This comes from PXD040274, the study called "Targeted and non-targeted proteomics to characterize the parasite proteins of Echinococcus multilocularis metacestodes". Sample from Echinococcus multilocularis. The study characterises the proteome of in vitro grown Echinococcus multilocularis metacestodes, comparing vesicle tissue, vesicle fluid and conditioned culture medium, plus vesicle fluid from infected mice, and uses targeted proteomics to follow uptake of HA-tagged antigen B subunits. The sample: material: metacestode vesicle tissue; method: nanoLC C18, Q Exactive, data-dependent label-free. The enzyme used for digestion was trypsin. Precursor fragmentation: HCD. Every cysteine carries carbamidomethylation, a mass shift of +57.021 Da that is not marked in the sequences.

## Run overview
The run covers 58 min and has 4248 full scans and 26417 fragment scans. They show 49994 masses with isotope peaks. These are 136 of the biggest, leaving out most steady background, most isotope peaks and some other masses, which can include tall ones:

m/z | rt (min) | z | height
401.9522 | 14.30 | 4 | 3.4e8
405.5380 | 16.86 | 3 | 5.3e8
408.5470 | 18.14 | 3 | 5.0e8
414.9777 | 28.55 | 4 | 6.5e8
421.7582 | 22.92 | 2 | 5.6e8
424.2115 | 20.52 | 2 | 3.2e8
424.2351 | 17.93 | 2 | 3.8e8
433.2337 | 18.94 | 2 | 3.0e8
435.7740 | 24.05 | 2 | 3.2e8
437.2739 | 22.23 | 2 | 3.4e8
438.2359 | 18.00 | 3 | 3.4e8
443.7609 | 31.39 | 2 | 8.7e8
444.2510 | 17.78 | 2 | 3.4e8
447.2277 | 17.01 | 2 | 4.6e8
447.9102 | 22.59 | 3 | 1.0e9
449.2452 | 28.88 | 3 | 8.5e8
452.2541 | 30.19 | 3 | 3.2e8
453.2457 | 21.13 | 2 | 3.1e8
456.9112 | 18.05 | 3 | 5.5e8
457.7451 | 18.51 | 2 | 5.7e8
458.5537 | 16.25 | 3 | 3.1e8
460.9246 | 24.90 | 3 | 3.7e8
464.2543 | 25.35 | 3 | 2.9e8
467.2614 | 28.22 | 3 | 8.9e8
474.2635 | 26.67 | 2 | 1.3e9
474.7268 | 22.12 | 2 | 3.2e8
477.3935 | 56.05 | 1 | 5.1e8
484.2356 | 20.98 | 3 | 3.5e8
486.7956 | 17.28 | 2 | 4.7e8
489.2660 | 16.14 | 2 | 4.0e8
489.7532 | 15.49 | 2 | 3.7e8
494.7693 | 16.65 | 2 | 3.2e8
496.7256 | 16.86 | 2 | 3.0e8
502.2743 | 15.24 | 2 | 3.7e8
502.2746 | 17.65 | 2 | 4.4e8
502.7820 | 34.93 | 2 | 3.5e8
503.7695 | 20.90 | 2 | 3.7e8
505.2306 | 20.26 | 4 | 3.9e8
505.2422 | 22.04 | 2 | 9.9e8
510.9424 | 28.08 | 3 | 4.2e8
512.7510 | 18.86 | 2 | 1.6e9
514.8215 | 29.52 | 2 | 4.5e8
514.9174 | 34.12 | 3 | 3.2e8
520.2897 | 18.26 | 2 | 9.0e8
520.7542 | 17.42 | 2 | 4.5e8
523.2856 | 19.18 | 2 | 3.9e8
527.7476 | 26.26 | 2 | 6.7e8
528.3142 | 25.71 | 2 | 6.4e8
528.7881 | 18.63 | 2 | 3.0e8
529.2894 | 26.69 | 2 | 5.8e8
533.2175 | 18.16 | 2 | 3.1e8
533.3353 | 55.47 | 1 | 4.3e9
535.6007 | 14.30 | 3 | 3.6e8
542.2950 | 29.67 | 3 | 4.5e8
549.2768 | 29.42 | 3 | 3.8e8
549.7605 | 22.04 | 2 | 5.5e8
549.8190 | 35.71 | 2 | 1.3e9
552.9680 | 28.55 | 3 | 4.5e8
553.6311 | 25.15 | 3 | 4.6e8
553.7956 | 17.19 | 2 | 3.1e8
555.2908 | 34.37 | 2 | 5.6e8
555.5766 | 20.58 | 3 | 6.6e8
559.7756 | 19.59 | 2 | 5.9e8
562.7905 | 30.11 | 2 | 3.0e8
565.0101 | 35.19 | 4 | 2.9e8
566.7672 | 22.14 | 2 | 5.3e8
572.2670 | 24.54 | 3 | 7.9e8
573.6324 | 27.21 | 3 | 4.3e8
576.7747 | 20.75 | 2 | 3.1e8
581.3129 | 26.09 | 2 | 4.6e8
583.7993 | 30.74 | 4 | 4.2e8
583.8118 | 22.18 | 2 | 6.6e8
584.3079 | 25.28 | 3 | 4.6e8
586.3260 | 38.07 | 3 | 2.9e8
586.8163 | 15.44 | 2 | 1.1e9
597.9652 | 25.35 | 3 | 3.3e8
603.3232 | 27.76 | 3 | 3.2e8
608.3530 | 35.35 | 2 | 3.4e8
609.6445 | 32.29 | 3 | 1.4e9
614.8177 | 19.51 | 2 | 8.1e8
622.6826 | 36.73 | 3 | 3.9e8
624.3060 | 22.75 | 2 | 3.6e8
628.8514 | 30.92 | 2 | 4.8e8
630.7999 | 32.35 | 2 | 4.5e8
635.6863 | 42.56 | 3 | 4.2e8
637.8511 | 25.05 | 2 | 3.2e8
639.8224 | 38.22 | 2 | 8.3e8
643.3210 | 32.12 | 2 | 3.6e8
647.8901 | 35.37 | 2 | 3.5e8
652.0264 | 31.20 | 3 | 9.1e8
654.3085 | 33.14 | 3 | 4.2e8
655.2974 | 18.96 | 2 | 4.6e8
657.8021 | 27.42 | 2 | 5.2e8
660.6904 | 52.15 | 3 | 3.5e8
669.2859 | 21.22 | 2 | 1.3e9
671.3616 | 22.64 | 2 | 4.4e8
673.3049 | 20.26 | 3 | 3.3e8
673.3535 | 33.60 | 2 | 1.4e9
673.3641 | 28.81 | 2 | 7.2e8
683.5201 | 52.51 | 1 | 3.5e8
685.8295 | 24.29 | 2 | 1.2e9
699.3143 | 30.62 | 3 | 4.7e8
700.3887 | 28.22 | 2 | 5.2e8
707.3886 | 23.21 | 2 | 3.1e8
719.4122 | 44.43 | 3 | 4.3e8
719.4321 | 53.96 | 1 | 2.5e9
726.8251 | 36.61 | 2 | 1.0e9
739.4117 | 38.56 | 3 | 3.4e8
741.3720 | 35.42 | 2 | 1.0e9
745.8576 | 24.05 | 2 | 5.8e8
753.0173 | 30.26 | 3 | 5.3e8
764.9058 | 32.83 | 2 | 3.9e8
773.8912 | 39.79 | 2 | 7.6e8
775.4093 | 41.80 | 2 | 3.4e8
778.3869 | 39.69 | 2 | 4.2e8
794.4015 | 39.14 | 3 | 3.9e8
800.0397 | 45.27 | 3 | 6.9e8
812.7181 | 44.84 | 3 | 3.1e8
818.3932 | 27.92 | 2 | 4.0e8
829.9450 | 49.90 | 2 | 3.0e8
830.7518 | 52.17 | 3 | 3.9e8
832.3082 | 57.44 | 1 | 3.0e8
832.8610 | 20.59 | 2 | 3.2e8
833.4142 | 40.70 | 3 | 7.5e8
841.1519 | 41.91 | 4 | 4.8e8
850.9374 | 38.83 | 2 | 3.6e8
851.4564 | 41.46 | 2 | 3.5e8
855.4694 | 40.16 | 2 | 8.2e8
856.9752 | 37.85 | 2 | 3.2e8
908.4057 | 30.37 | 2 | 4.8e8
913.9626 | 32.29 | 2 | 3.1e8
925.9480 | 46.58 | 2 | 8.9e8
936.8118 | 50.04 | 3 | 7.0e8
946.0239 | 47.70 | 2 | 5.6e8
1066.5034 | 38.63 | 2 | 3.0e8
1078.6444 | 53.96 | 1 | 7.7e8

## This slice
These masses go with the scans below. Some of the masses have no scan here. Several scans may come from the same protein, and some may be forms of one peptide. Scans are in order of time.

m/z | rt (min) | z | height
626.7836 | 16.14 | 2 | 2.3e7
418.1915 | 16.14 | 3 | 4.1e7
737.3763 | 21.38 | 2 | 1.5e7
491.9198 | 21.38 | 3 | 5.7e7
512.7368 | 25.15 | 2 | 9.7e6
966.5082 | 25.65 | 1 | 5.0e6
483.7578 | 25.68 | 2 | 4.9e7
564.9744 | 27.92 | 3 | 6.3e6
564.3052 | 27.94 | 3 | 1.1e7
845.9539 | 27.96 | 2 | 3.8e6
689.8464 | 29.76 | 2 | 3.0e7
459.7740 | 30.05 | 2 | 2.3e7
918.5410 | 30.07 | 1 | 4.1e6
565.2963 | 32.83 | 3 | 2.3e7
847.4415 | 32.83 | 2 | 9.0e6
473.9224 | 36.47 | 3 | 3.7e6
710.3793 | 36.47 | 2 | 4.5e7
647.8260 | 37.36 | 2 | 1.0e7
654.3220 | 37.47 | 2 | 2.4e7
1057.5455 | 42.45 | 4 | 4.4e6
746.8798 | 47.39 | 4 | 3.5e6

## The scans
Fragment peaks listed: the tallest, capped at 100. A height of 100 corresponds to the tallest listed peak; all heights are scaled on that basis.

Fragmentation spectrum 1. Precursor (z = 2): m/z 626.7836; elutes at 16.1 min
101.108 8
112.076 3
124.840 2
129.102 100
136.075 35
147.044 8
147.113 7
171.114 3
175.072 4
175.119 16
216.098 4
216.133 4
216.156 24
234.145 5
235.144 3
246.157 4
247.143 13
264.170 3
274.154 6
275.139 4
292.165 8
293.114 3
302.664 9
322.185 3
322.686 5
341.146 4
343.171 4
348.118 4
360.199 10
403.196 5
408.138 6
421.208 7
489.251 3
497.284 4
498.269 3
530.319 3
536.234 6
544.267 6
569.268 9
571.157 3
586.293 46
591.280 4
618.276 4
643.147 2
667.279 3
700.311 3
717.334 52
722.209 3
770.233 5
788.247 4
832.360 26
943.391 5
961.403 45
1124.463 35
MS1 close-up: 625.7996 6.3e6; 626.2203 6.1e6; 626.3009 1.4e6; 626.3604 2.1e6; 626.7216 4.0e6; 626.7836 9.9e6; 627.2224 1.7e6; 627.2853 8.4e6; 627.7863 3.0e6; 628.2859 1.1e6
Labelled peaks:
101.108 a1
136.075 Imm-Y
175.119 y1
246.157 y2
264.170 a2
274.154 b2-18
275.139 b2-17
292.165 b2
293.114 YE internal
341.146 PEN internal
343.171 y3-17
360.199 y3
403.196 b3-18
408.138 YED internal
421.208 b3
536.234 b4
569.268 y5-17
586.293 y5
618.276 precursor-17^2
667.279 b5
700.311 y6-17
717.334 y6
832.360 y7
943.391 y8-18
961.403 y8
1124.463 y9
Top candidate: KYEDMPENAR, probability 0.99
Protein: Adenylosuccinate synthetase (EmuJ_001056900, A0A068YL28)

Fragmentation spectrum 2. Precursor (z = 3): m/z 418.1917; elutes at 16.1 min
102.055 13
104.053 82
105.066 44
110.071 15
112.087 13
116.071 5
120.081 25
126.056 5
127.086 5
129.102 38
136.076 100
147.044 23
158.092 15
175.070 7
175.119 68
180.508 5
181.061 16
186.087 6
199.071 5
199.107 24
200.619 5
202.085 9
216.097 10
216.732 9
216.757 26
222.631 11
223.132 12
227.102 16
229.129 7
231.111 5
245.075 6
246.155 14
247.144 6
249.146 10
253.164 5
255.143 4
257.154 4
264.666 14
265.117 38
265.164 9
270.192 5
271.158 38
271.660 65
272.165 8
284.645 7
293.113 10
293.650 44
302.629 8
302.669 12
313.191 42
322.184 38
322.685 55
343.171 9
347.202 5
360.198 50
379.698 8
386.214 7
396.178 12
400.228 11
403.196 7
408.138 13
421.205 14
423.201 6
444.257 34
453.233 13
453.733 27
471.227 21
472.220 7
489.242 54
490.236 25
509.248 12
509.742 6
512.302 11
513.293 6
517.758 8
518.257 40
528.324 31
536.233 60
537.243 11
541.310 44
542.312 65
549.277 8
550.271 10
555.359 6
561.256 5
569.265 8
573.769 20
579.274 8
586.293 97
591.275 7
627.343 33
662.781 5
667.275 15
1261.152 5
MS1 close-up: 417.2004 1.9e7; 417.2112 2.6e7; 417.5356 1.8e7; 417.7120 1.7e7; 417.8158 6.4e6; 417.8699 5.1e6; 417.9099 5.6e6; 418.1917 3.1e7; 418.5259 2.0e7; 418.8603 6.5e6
Same neutral mass as scan 1, at another charge and at about the same time. Shared peaks include that scan's b3, b4, b5, y1, y2, y3 and y5.
Labelled peaks:
102.055 Imm-E
104.053 Imm-M
112.087 Imm-R-17
136.076 Imm-Y
158.092 y1-17
175.119 y1
229.129 y2-17
246.155 y2
284.645 y5-18^2
293.650 y5^2
343.171 y3-17
360.198 y3
403.196 b3-18
408.138 YED internal
421.205 b3
471.227 y4-18
489.242 y4
536.233 b4
569.265 y5-17
586.293 y5
667.275 b5
Top candidate: KYEDMPENAR, probability 0.99
Protein: Adenylosuccinate synthetase (EmuJ_001056900, A0A068YL28)

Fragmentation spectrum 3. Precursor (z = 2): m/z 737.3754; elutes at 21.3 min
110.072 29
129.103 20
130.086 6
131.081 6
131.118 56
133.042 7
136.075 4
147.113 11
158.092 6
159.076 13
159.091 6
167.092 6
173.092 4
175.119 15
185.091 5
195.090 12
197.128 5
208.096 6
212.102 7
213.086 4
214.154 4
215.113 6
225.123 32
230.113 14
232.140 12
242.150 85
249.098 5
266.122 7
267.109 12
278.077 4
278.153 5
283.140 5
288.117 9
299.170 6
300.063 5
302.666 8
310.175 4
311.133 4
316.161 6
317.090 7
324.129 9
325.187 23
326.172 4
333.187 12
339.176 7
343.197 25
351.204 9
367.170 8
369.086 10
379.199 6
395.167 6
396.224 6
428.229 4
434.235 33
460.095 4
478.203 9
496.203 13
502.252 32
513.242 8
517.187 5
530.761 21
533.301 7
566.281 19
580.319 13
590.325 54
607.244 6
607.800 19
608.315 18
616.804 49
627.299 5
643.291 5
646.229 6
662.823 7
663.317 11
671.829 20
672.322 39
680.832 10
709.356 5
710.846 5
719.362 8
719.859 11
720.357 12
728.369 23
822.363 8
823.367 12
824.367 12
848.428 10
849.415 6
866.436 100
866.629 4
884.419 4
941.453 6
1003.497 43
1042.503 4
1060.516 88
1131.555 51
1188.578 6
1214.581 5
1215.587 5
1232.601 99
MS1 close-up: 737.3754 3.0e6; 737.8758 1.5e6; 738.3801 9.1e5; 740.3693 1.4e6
Labelled peaks:
110.072 Imm-H
131.081 TG-28 internal
158.092 y1-17
159.076 TG internal
173.092 TA internal
175.119 y1
212.102 QT-18 internal
214.154 a2
215.113 y2-17
225.123 b2-17
230.113 QT internal
232.140 y2
242.150 b2
249.098 HE-18 internal
266.122 AGH internal
267.109 HE internal
316.161 y3-17
324.129 GHE internal
325.187 b3-18
326.172 b3-17
333.187 y3
343.197 b3
367.170 TAGH internal
395.167 AGHE internal
396.224 b4-18
434.235 y4
502.252 y9^2
530.761 y10^2
533.301 y5
566.281 y11^2
580.319 a6
590.325 y6
607.800 y12-18^2
608.315 b6
616.804 y12^2
671.829 y13-18^2
672.322 y13-17^2
680.832 y13^2
728.369 precursor-18^2
848.428 y8-18
849.415 y8-17
866.436 y8
884.419 b8
941.453 b9
1003.497 y9
1042.503 y10-18
1060.516 y10
1131.555 y11
1214.581 y12-18
1215.587 y12-18 iso1
1232.601 y12
Top candidate: LQTAGHEFGVTTGR, probability 0.99
Protein: Adenylosuccinate synthetase (EmuJ_001056900, A0A068YL28)

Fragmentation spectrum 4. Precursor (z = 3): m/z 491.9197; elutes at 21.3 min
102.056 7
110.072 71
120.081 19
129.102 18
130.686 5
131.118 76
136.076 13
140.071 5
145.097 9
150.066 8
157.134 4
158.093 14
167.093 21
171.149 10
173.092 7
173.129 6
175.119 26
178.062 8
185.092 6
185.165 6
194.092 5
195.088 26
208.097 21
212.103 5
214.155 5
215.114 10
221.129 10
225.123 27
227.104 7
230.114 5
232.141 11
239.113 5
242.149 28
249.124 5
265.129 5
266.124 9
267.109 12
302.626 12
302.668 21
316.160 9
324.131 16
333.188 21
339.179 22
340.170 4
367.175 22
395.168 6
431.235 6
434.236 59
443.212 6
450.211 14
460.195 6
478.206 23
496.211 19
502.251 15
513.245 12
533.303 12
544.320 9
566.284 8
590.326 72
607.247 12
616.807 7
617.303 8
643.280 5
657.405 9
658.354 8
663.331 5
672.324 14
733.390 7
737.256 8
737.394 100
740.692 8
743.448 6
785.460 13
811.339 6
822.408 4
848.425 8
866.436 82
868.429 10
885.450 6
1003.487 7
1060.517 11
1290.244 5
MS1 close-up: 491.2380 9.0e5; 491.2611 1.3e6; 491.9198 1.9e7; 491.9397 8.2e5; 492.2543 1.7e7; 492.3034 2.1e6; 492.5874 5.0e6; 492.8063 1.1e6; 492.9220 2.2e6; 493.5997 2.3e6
The same neutral mass as scan 3, in a different charge state and at about the same time. Recurring here: scan 3's y5, y6, y8, y9, y9^2, y10, y11^2 and y12^2.
Labelled peaks:
102.056 Imm-E
110.072 Imm-H
120.081 Imm-F
145.097 TA-28 internal
158.093 y1-17
167.093 GH-28 internal
173.092 TA internal
175.119 y1
195.088 GH internal
212.103 QT-18 internal
214.155 a2
215.114 y2-17
225.123 b2-17
230.114 QT internal
232.141 y2
239.113 HE-28 internal
242.149 b2
266.124 AGH internal
267.109 HE internal
316.160 y3-17
324.131 GHE internal
333.188 y3
367.175 TAGH internal
395.168 AGHE internal
434.236 y4
502.251 y9^2
533.303 y5
566.284 y11^2
590.326 y6
616.807 y12^2
617.303 y12^2 iso1
672.324 y13-17^2
737.394 y7
848.425 y8-18
866.436 y8
1003.487 y9
1060.517 y10
Top candidate: LQTAGHEFGVTTGR, probability 0.99
Protein: Adenylosuccinate synthetase (EmuJ_001056900, A0A068YL28)

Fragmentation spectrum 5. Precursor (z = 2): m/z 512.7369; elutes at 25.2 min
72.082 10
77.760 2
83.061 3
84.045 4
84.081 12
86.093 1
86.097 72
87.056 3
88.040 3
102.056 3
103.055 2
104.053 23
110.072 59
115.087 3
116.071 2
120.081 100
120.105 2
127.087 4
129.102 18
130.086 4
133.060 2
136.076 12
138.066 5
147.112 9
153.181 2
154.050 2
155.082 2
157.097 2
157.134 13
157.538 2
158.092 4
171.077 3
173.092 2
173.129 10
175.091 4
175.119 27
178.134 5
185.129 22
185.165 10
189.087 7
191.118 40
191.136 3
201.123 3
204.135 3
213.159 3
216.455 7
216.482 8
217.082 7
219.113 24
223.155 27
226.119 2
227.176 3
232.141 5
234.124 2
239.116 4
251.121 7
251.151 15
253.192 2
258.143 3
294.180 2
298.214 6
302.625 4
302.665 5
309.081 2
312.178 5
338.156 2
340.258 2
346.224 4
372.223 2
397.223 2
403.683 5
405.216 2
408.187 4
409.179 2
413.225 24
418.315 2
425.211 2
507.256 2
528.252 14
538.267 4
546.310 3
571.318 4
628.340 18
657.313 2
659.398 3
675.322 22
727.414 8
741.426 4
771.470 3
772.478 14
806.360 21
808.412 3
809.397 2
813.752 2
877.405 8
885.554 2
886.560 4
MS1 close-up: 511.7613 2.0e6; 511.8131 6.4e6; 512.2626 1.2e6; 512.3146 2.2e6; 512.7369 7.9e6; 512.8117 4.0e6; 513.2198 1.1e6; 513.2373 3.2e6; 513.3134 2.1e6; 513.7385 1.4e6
Labelled peaks:
88.040 Imm-D
104.053 Imm-M
110.072 Imm-H
120.081 Imm-F
158.092 y1-17
175.119 y1
189.087 DT-28 internal
191.118 a2
217.082 DT internal
219.113 b2
239.116 TH internal
312.178 y2
403.683 y6^2
413.225 y3
528.252 y4
657.313 y5-18
675.322 y5
806.360 y6
877.405 y7
Top candidate: FAMFDTHR, probability 0.99
Protein: Adenylosuccinate synthetase (EmuJ_001056900, A0A068YL28)

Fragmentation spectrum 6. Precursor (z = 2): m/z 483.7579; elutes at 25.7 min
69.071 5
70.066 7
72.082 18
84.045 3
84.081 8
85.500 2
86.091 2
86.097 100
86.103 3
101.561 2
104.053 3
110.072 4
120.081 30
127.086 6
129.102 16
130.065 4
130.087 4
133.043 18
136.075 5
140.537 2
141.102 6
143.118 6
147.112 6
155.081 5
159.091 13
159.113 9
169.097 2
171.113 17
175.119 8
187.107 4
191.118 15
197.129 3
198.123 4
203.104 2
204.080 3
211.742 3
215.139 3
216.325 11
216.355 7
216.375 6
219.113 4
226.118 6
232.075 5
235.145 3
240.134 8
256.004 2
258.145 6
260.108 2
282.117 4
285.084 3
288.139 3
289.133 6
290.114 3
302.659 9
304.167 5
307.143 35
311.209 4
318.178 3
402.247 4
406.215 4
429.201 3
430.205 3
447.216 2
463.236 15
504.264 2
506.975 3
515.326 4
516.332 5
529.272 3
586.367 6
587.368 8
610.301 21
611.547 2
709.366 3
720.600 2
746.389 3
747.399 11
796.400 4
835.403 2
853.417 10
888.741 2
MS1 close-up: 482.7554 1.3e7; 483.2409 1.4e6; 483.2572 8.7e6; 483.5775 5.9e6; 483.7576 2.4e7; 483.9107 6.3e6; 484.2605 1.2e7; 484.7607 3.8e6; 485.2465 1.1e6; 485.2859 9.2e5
Labelled peaks:
72.082 Imm-V
84.081 Imm-K-17
86.097 Imm-L/I
120.081 Imm-F
129.102 y1-18
130.087 y1-17
133.043 Imm-C(cam)
143.118 a2
147.112 y1
159.113 SV-28 internal
169.097 SV-18 internal
171.113 b2
187.107 SV internal
240.134 b3-18
258.145 b3
260.108 VC internal
289.133 y2-18
290.114 y2-17
304.167 VFG internal
307.143 y2
406.215 y3
463.236 y4
610.301 y5
709.366 y6
796.400 y7
835.403 y8-18
853.417 y8
Top candidate: IGSVFGVCK, probability 0.99
Protein: Adenylosuccinate synthetase (EmuJ_001056900, A0A068YL28)

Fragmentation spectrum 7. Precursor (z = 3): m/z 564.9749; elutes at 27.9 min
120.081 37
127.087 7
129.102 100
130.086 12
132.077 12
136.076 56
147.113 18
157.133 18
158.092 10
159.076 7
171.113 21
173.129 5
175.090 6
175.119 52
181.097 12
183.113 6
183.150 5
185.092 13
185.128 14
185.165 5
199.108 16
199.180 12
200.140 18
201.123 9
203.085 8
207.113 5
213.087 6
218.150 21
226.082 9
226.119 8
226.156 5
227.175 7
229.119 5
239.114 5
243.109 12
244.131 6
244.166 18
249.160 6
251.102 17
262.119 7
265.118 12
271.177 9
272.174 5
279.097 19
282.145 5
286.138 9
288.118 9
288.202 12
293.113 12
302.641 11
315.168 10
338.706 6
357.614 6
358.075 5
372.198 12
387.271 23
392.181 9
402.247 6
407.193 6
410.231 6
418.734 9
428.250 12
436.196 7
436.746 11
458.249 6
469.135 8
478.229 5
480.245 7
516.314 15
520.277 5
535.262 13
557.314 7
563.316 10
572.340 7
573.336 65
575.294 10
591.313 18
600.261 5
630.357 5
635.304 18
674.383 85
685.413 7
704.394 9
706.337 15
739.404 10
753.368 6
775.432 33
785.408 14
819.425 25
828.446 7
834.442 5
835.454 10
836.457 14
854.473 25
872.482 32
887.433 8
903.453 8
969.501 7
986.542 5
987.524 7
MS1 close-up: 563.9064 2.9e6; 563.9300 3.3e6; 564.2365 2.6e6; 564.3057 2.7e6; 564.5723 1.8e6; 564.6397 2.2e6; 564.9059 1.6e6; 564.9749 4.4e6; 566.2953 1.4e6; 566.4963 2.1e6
Labelled peaks:
136.076 Imm-Y
157.133 a2
158.092 y1-17
175.119 y1
185.128 b2
271.177 y2-17
286.138 GEV internal
288.118 TGE internal
288.202 y2
315.168 AKD internal
387.271 y3
392.181 DYI internal
407.193 KDY internal
428.250 b4
436.746 y8^2
478.229 AKDY internal
516.314 y4
520.277 KDYI internal
563.316 a5
573.336 y5
591.313 b5
674.383 y6
704.394 b6
775.432 y7
819.425 b7
854.473 y8-18
872.482 y8
969.501 y9-18
Top candidate: IAKDYIDPTTGEVLR at M+2, probability 0.99
Protein: Adenylosuccinate synthetase (EmuJ_001056900, A0A068YL28)

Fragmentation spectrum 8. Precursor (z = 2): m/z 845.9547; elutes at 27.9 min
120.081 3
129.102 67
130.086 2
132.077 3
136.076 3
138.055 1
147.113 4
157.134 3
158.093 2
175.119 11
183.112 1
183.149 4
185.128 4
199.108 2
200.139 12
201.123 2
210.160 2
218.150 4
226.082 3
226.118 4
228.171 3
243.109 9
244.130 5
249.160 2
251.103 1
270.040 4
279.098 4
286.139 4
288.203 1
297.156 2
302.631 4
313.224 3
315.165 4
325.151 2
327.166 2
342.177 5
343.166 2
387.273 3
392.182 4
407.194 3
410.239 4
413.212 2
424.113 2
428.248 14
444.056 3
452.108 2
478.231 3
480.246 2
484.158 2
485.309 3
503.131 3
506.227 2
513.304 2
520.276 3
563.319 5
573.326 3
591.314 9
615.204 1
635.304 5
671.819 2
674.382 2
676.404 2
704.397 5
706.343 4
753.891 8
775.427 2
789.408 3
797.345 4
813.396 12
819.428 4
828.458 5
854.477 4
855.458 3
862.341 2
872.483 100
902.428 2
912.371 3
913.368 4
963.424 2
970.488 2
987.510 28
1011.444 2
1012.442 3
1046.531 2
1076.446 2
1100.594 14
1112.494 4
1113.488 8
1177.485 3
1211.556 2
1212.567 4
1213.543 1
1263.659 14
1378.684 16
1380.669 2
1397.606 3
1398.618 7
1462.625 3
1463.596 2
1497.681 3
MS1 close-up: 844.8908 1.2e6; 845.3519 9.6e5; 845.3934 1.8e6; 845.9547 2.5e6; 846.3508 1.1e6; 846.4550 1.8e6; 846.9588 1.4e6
Labelled peaks:
136.076 Imm-Y
157.134 a2
158.093 y1-17
175.119 y1
185.128 b2
199.108 PT internal
200.139 AK internal
244.130 KD internal
251.103 DY-28 internal
279.098 DY internal
286.139 GEV internal
288.203 y2
313.224 b3
315.165 AKD internal
387.273 y3
392.182 DYI internal
407.194 KDY internal
410.239 b4-18
428.248 b4
478.231 AKDY internal
520.276 KDYI internal
563.319 a5
591.314 b5
674.382 y6
676.404 a6
704.397 b6
753.891 y13^2
775.427 y7
789.408 y14^2
819.428 b7
854.477 y8-18
855.458 y8-17
872.483 y8
970.488 y9-17
987.510 y9
1100.594 y10
1263.659 y11
1378.684 y12
Top candidate: IAKDYIDPTTGEVLR, probability 0.99
Protein: Adenylosuccinate synthetase (EmuJ_001056900, A0A068YL28)

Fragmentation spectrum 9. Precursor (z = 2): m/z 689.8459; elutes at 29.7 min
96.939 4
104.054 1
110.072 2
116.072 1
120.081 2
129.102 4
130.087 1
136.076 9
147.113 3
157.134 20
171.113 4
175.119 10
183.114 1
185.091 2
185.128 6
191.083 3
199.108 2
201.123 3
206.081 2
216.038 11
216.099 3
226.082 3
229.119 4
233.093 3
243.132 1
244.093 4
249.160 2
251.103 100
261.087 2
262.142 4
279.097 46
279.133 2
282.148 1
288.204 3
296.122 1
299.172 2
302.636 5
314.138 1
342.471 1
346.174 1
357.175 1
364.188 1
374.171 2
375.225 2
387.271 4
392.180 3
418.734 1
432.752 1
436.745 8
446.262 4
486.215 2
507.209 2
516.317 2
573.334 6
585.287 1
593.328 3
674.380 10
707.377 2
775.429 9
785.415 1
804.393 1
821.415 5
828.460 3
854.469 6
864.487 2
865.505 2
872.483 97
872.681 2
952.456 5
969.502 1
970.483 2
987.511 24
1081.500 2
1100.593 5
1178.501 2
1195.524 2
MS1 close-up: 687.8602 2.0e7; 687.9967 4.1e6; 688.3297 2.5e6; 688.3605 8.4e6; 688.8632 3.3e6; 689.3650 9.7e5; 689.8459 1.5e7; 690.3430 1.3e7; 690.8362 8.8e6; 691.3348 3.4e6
Compared with scan 8, the neutral mass is about 312.22 Da lighter. Shared peaks include that scan's y1, y2, y3, y6, y7, y8, y9 and y10. Moved by the same mass: that scan's b5 to 279.097 (b2 here), b6 to 392.180 (b3 here), b7 to 507.209 (b4 here).
Labelled peaks:
136.076 Imm-Y
171.113 PT-28 internal
175.119 y1
199.108 PT internal
201.123 ID-28 internal
229.119 ID internal
251.103 a2
261.087 b2-18
279.097 b2
288.204 y2
357.175 PTTG internal
364.188 a3
374.171 b3-18
387.271 y3
392.180 b3
436.745 y8^2
486.215 PTTGE internal
507.209 b4
516.317 y4
573.334 y5
585.287 PTTGEV internal
674.380 y6
775.429 y7
854.469 y8-18
872.483 y8
969.502 y9-18
970.483 y9-17
987.511 y9
1100.593 y10
Top candidate: DYIDPTTGEVLR, probability 0.99
Protein: Adenylosuccinate synthetase (EmuJ_001056900, A0A068YL28)
Looks chimeric with: AINEMNNFALDK, 2+, precursor 690.33. Ions: y1 147.113, b2 185.128, y2 262.142, b3 299.172, y3 375.225, y4 446.262, y5 593.328, y6 707.377, y7 821.415, y8 952.456, y9 1081.500

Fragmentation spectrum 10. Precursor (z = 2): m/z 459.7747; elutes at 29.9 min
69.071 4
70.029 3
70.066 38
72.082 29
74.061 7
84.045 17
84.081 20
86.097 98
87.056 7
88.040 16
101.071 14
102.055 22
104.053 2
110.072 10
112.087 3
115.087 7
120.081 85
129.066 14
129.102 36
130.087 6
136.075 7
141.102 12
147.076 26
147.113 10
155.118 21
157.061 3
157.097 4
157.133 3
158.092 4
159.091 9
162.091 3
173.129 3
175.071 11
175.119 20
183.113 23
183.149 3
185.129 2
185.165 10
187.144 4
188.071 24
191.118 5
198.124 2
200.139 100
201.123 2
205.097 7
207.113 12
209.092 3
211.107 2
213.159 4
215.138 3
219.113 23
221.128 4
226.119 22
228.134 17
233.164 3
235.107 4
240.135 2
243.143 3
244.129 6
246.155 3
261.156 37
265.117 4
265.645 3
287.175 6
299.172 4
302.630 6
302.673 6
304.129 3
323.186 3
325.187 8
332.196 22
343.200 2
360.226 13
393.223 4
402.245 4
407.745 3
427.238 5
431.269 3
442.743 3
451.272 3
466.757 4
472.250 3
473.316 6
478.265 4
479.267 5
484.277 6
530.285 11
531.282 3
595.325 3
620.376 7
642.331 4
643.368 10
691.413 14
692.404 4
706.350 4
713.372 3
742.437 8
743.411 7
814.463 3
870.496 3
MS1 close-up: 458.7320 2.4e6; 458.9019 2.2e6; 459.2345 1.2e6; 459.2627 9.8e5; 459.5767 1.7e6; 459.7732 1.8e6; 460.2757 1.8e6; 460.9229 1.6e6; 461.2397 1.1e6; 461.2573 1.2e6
Labelled peaks:
72.082 Imm-V
84.081 Imm-K-17
86.097 Imm-L/I
87.056 a1
120.081 Imm-F
129.102 y1-18
130.087 y1-17
147.113 y1
200.139 a2
211.107 b2-17
228.134 b2
244.129 y2-17
261.156 y2
299.172 b3
332.196 IAF internal
343.200 y3-17
360.226 y3
431.269 AFLV internal
620.376 y5
691.413 y6
Top candidate: NIAFLVNK, probability 0.99
Protein: Adenylosuccinate synthetase (EmuJ_001056900, A0A068YL28)

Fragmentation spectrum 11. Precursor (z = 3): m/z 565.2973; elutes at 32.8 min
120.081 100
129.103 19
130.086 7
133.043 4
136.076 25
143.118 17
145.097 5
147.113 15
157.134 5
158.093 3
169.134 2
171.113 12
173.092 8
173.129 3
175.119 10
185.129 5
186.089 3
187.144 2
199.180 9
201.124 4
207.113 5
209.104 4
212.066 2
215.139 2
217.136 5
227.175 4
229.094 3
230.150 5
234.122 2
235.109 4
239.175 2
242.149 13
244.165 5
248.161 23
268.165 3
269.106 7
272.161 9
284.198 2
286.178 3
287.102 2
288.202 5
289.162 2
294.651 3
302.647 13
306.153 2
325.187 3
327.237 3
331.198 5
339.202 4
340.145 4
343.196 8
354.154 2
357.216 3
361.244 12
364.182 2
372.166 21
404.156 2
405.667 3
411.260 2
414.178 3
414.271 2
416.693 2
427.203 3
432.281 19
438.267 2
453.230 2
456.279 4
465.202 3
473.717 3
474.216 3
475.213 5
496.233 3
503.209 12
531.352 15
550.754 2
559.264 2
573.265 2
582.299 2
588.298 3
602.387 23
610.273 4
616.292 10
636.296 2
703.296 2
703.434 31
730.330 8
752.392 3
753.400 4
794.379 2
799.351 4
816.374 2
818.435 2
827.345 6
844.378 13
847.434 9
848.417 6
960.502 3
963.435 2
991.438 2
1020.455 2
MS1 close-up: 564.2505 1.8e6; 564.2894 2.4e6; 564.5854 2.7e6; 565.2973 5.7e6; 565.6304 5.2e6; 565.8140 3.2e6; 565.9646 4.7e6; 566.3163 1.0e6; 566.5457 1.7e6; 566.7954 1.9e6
Labelled peaks:
120.081 Imm-F
129.103 y1-18
130.086 y1-17
136.076 Imm-Y
143.118 AV-28 internal
145.097 TA-28 internal
147.113 y1
157.134 AL-28 internal
171.113 AV internal
173.092 TA internal
185.129 AL internal
187.144 LT-28 internal
207.113 a2
209.104 AH internal
215.139 LT internal
229.094 NN internal
230.150 y2-18
235.109 b2
242.149 AVA internal
248.161 y2
268.165 ALT-18 internal
269.106 HM internal
272.161 TAV internal
284.198 VAL internal
286.178 ALT internal
340.145 AHM internal
343.196 TAVA internal
354.154 b3-18
361.244 y3
372.166 b3
414.178 b7-17^2
414.271 y4-18
432.281 y4
453.230 AHMI internal
475.213 a4
496.233 HMIN internal
503.209 b4
531.352 y5
573.265 b10-18^2
588.298 a5
602.387 y6
616.292 b5
703.434 y7
730.330 b6
827.345 b7-17
844.378 b7
991.438 b8
Top candidate: YAHMINNFTAVALTK, probability 0.99
Protein: Adenylosuccinate synthetase (EmuJ_001056900, A0A068YL28)

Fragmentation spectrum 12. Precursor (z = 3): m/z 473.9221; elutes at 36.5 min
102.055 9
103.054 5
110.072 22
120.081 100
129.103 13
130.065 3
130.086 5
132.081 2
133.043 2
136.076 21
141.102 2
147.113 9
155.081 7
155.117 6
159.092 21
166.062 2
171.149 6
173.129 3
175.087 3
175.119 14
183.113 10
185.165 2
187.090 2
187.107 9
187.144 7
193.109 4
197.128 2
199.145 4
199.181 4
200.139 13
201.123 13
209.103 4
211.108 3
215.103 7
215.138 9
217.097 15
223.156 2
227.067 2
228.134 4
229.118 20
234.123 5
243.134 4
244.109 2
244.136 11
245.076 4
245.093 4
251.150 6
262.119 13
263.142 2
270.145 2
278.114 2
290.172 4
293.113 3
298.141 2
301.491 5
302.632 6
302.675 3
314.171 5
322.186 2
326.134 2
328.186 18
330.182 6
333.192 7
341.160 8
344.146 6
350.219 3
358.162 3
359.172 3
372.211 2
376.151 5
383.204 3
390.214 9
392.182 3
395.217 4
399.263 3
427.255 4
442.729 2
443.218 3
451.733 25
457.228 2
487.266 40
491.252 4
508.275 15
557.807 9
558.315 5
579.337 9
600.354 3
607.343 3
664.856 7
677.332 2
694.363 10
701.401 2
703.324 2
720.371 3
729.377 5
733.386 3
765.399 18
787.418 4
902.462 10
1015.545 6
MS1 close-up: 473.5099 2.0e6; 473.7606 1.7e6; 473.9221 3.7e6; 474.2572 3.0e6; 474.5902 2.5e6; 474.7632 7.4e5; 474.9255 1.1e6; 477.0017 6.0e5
Labelled peaks:
102.055 Imm-E
129.103 y1-18
130.086 y1-17
136.076 Imm-Y
147.113 y1
159.092 Imm-W
201.123 a2
211.108 b2-18
229.118 b2
244.136 y4^2
328.186 b3
333.192 y2
341.160 PGW internal
390.214 y3
392.182 VYE internal
399.263 a4
427.255 b4
487.266 y4
491.252 EVVY internal
600.354 y5
701.401 y6
Top candidate: VEVVYETLPGWK, probability 0.99
Protein: Adenylosuccinate synthetase (EmuJ_001056900, A0A068YL28)

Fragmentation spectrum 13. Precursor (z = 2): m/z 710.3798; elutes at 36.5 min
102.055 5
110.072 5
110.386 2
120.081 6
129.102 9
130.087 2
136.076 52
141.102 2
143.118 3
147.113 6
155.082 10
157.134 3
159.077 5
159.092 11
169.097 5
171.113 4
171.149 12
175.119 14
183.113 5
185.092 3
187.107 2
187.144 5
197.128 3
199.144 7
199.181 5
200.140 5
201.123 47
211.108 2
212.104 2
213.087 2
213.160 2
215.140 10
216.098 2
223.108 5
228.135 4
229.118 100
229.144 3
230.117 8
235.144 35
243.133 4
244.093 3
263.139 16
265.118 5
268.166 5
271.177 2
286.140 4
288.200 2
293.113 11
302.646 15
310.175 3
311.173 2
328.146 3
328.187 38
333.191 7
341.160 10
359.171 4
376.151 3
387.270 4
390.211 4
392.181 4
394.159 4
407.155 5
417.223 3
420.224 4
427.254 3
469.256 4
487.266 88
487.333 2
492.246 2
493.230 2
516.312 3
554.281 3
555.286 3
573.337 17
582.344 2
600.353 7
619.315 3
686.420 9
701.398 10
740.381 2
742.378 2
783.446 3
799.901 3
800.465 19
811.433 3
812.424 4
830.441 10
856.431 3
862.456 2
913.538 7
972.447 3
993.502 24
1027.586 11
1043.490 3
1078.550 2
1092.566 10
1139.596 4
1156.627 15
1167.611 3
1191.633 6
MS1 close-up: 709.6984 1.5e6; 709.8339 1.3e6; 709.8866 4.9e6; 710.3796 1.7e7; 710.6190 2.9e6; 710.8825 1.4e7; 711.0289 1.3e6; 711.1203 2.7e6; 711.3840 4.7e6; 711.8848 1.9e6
The same neutral mass as scan 12, at another charge and at about the same time. The peaks in common include that scan's b3, b4, y1, y2, y3, y4, y5 and y6.
Labelled peaks:
102.055 Imm-E
129.102 y1-18
130.087 y1-17
136.076 Imm-Y
147.113 y1
155.082 PG internal
159.092 Imm-W
171.149 VV-28 internal
187.144 TL-28 internal
197.128 TL-18 internal
199.144 VV internal
201.123 a2
211.108 b2-18
215.140 TL internal
229.118 b2
265.118 YE-28 internal
268.166 LPG internal
293.113 YE internal
310.175 b3-18
328.187 b3
333.191 y2
341.160 PGW internal
376.151 YET-18 internal
390.211 y3
394.159 YET internal
427.254 b4
469.256 y4-18
487.266 y4
493.230 VYET internal
600.353 y5
701.398 y6
812.424 y7-18
830.441 y7
993.502 y8
1092.566 y9
1191.633 y10
Top candidate: VEVVYETLPGWK, probability 0.99
Protein: Adenylosuccinate synthetase (EmuJ_001056900, A0A068YL28)
Looks chimeric with: VYENLNIGEVLR, 2+, precursor 709.89. Ions: y1 175.119, b2 263.139, y2 288.200, y3 387.270, b3 392.181, y4 516.312, y5 573.337, y6 686.420, y7 800.465, y9 1027.586, y10 1156.627

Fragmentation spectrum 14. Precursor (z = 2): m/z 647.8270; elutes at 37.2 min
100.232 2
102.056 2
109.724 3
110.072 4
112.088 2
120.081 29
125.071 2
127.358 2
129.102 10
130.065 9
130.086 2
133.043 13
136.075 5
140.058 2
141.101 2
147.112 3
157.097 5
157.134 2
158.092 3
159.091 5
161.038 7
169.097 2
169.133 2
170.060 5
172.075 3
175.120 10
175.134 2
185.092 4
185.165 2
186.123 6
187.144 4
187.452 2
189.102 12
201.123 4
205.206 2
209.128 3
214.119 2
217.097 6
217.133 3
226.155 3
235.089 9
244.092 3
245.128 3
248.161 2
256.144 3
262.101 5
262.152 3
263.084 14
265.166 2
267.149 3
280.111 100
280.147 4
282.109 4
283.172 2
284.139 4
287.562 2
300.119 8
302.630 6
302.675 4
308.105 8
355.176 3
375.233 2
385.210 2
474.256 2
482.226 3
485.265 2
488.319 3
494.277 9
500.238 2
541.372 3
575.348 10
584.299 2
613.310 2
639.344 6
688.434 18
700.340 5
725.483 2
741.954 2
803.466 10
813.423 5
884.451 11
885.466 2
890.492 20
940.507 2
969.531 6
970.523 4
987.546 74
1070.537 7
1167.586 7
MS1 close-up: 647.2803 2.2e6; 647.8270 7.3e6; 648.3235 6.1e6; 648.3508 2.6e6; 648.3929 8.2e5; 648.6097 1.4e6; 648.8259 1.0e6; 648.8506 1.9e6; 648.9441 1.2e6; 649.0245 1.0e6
Labelled peaks:
112.088 Imm-R-17
120.081 Imm-F
133.043 a1
157.097 PS-28 internal
158.092 y1-17
175.120 y1
185.092 PS internal
201.123 LS internal
245.128 y2-17
262.152 y2
280.111 a2
282.109 PSD-18 internal
300.119 PSD internal
308.105 b2
375.233 y3
485.265 y9-18^2
488.319 y4
494.277 y9^2
500.238 PSDLS internal
575.348 y5
688.434 y6
803.466 y7
890.492 y8
969.531 y9-18
970.523 y9-17
987.546 y9
Top candidate: CFPSDLSLLSR, probability 0.99
Protein: Adenylosuccinate synthetase (EmuJ_001056900, A0A068YL28)
Looks chimeric with: KPWALSFSFGR, 2+, precursor 648.35. Ions: b2 226.155, y5 613.310, y6 700.340, y7 813.423, y9 1070.537, y10 1167.586

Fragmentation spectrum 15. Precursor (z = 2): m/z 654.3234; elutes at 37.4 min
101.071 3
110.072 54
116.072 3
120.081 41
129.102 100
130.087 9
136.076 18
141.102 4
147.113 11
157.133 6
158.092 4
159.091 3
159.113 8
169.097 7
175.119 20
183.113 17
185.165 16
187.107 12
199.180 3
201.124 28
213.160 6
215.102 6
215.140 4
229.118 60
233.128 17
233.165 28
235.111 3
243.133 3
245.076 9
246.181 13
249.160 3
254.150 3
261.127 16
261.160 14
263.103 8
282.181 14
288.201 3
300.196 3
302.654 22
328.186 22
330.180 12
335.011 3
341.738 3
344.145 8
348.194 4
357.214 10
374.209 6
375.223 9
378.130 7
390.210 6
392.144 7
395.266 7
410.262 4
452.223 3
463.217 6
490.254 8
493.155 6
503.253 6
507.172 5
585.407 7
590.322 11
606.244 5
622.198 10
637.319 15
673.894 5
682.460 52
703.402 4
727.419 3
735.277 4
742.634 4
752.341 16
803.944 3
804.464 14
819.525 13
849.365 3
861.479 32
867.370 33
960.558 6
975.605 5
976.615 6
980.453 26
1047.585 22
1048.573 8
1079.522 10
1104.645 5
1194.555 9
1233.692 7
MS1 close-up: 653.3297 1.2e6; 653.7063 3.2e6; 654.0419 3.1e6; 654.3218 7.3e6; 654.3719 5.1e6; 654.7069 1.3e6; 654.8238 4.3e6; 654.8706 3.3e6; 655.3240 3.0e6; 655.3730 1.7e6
Labelled peaks:
120.081 Imm-F
129.102 y1-18
130.087 y1-17
147.113 y1
201.124 a2
229.118 b2
246.181 y2
300.196 a3
328.186 b3
344.145 LDD internal
357.214 y3-18
375.223 y3
378.130 DDF internal
392.144 FDE internal
490.254 y4
493.155 DDFD internal
507.172 DFDE internal
637.319 y5
752.341 y6
849.365 y7-18
867.370 y7
980.453 y8
1079.522 y9
1194.555 y10
Top candidate: LDVLDDFDEVK, probability 0.99
Protein: Adenylosuccinate synthetase (EmuJ_001056900, A0A068YL28)

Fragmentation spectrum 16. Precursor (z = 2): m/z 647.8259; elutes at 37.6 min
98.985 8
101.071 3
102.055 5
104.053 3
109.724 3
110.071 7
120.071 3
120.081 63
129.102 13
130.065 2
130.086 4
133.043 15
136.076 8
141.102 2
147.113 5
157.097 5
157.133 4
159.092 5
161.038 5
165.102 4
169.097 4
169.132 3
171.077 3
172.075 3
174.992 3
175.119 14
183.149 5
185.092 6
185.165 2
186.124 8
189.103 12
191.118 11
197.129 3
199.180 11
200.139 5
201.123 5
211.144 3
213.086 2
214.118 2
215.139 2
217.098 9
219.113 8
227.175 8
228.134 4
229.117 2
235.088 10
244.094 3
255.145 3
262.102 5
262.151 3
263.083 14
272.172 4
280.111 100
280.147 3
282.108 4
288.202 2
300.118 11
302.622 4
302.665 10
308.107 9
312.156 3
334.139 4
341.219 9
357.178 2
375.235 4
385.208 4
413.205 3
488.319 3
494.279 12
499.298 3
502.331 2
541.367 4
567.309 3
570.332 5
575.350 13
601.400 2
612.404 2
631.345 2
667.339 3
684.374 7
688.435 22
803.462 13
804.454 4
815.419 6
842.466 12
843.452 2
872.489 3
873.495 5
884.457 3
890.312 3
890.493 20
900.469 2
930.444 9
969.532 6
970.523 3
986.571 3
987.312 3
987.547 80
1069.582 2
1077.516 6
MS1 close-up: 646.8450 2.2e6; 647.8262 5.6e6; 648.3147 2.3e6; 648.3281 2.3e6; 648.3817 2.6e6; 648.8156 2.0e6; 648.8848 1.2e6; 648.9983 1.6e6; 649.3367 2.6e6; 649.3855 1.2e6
The same precursor as scan 14 and at about the same time. Recurring here: scan 14's y3, y4, y5, y6, y7, y8, y9 and y9^2.
Labelled peaks:
120.081 Imm-F
133.043 a1
157.097 PS-28 internal
175.119 y1
185.092 PS internal
199.180 LL-28 internal
201.123 LS internal
227.175 LL internal
229.117 DL internal
262.151 y2
280.111 a2
282.108 PSD-18 internal
300.118 PSD internal
308.107 b2
375.235 y3
413.205 PSDL internal
488.319 y4
494.279 y9^2
575.350 y5
688.435 y6
803.462 y7
872.489 y8-18
890.493 y8
969.532 y9-18
970.523 y9-17
987.547 y9
Top candidate: CFPSDLSLLSR, probability 0.99
Protein: Adenylosuccinate synthetase (EmuJ_001056900, A0A068YL28)

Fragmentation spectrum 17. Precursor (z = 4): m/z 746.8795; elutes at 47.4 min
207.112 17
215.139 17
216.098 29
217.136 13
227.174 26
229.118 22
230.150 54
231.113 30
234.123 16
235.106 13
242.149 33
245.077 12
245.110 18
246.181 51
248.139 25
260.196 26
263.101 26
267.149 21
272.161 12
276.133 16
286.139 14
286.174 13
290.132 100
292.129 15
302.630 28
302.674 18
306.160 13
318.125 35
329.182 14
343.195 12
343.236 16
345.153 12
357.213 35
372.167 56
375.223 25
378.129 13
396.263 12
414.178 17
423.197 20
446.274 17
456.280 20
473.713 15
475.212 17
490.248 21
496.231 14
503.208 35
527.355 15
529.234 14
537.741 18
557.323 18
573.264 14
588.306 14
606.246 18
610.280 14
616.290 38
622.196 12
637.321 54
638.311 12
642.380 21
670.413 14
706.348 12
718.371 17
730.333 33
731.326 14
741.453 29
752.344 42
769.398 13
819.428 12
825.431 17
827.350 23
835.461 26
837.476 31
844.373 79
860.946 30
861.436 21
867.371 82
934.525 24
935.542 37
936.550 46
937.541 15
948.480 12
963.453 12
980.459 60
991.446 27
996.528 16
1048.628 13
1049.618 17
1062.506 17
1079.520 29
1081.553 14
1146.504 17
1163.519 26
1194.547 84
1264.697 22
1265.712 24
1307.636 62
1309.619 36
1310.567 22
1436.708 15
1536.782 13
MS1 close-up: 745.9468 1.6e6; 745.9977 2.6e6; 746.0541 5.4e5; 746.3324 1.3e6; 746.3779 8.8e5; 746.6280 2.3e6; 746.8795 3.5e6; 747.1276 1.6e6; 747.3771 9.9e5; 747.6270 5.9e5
Labelled peaks:
207.112 a2
215.139 LT internal
229.118 LD internal
230.150 TK internal
235.106 b2
242.149 AVA internal
245.077 DE internal
246.181 y2
263.101 DF internal
272.161 TAV internal
286.174 ALT internal
343.195 TAVA internal
343.236 LTK internal
357.213 y3-18
372.167 b3
375.223 y3
378.129 DDF internal
414.178 b7-17^2
456.280 KLDV internal
475.212 a4
490.248 y4
496.231 b8^2
503.208 b4
537.741 b9-18^2
573.264 b10-18^2
616.290 b5
637.321 y5
718.371 y12^2
730.333 b6
752.344 y6
825.431 y14^2
827.350 b7-17
844.373 b7
860.946 y15^2
867.371 y7
963.453 a8
980.459 y8
991.446 b8
996.528 y18^2
1062.506 y9-17
1079.520 y9
1146.504 b10-17
1163.519 b10
1194.547 y10
1307.636 y11
1536.782 y13
Top candidate: YAHMINNFTAVALTKLDVLDDFDEVK at M+2, probability 0.99
Protein: Adenylosuccinate synthetase (EmuJ_001056900, A0A068YL28)

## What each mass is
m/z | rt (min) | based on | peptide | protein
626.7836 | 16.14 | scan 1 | KYEDMPENAR | Adenylosuccinate synthetase (A0A068YL28)
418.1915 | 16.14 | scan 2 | KYEDMPENAR | Adenylosuccinate synthetase (A0A068YL28)
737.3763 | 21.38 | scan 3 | LQTAGHEFGVTTGR | Adenylosuccinate synthetase (A0A068YL28)
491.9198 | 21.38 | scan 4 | LQTAGHEFGVTTGR | Adenylosuccinate synthetase (A0A068YL28)
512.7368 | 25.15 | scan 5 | FAMFDTHR | Adenylosuccinate synthetase (A0A068YL28)
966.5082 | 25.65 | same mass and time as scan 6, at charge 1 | IGSVFGVCK | Adenylosuccinate synthetase (A0A068YL28)
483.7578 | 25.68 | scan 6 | IGSVFGVCK | Adenylosuccinate synthetase (A0A068YL28)
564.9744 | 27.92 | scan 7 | IAKDYIDPTTGEVLR at M+2 | Adenylosuccinate synthetase (A0A068YL28)
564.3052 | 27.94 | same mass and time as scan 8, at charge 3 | IAKDYIDPTTGEVLR | Adenylosuccinate synthetase (A0A068YL28)
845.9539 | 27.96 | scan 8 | IAKDYIDPTTGEVLR | Adenylosuccinate synthetase (A0A068YL28)
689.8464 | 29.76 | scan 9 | DYIDPTTGEVLR | Adenylosuccinate synthetase (A0A068YL28)
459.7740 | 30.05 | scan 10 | NIAFLVNK | Adenylosuccinate synthetase (A0A068YL28)
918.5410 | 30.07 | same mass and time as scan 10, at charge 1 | NIAFLVNK | Adenylosuccinate synthetase (A0A068YL28)
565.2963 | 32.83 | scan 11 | YAHMINNFTAVALTK | Adenylosuccinate synthetase (A0A068YL28)
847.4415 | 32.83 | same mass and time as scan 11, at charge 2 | YAHMINNFTAVALTK | Adenylosuccinate synthetase (A0A068YL28)
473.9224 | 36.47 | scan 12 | VEVVYETLPGWK | Adenylosuccinate synthetase (A0A068YL28)
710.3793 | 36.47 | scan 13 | VEVVYETLPGWK | Adenylosuccinate synthetase (A0A068YL28)
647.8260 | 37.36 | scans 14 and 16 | CFPSDLSLLSR | Adenylosuccinate synthetase (A0A068YL28)
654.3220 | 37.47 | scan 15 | LDVLDDFDEVK | Adenylosuccinate synthetase (A0A068YL28)
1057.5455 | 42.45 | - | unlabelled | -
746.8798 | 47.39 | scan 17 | YAHMINNFTAVALTKLDVLDDFDEVK at M+2 | Adenylosuccinate synthetase (A0A068YL28)

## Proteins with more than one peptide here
- Scans 1, 2, 3, 4, 5, 6, 7, 8, 9, 10, 11, 12, 13, 14, 15, 16 and 17: 12 peptides of Adenylosuccinate synthetase (EmuJ_001056900, A0A068YL28). These scans cover residues 193-208, 250-258, 281-294, 308-371 and 379-388 of its 443 residues.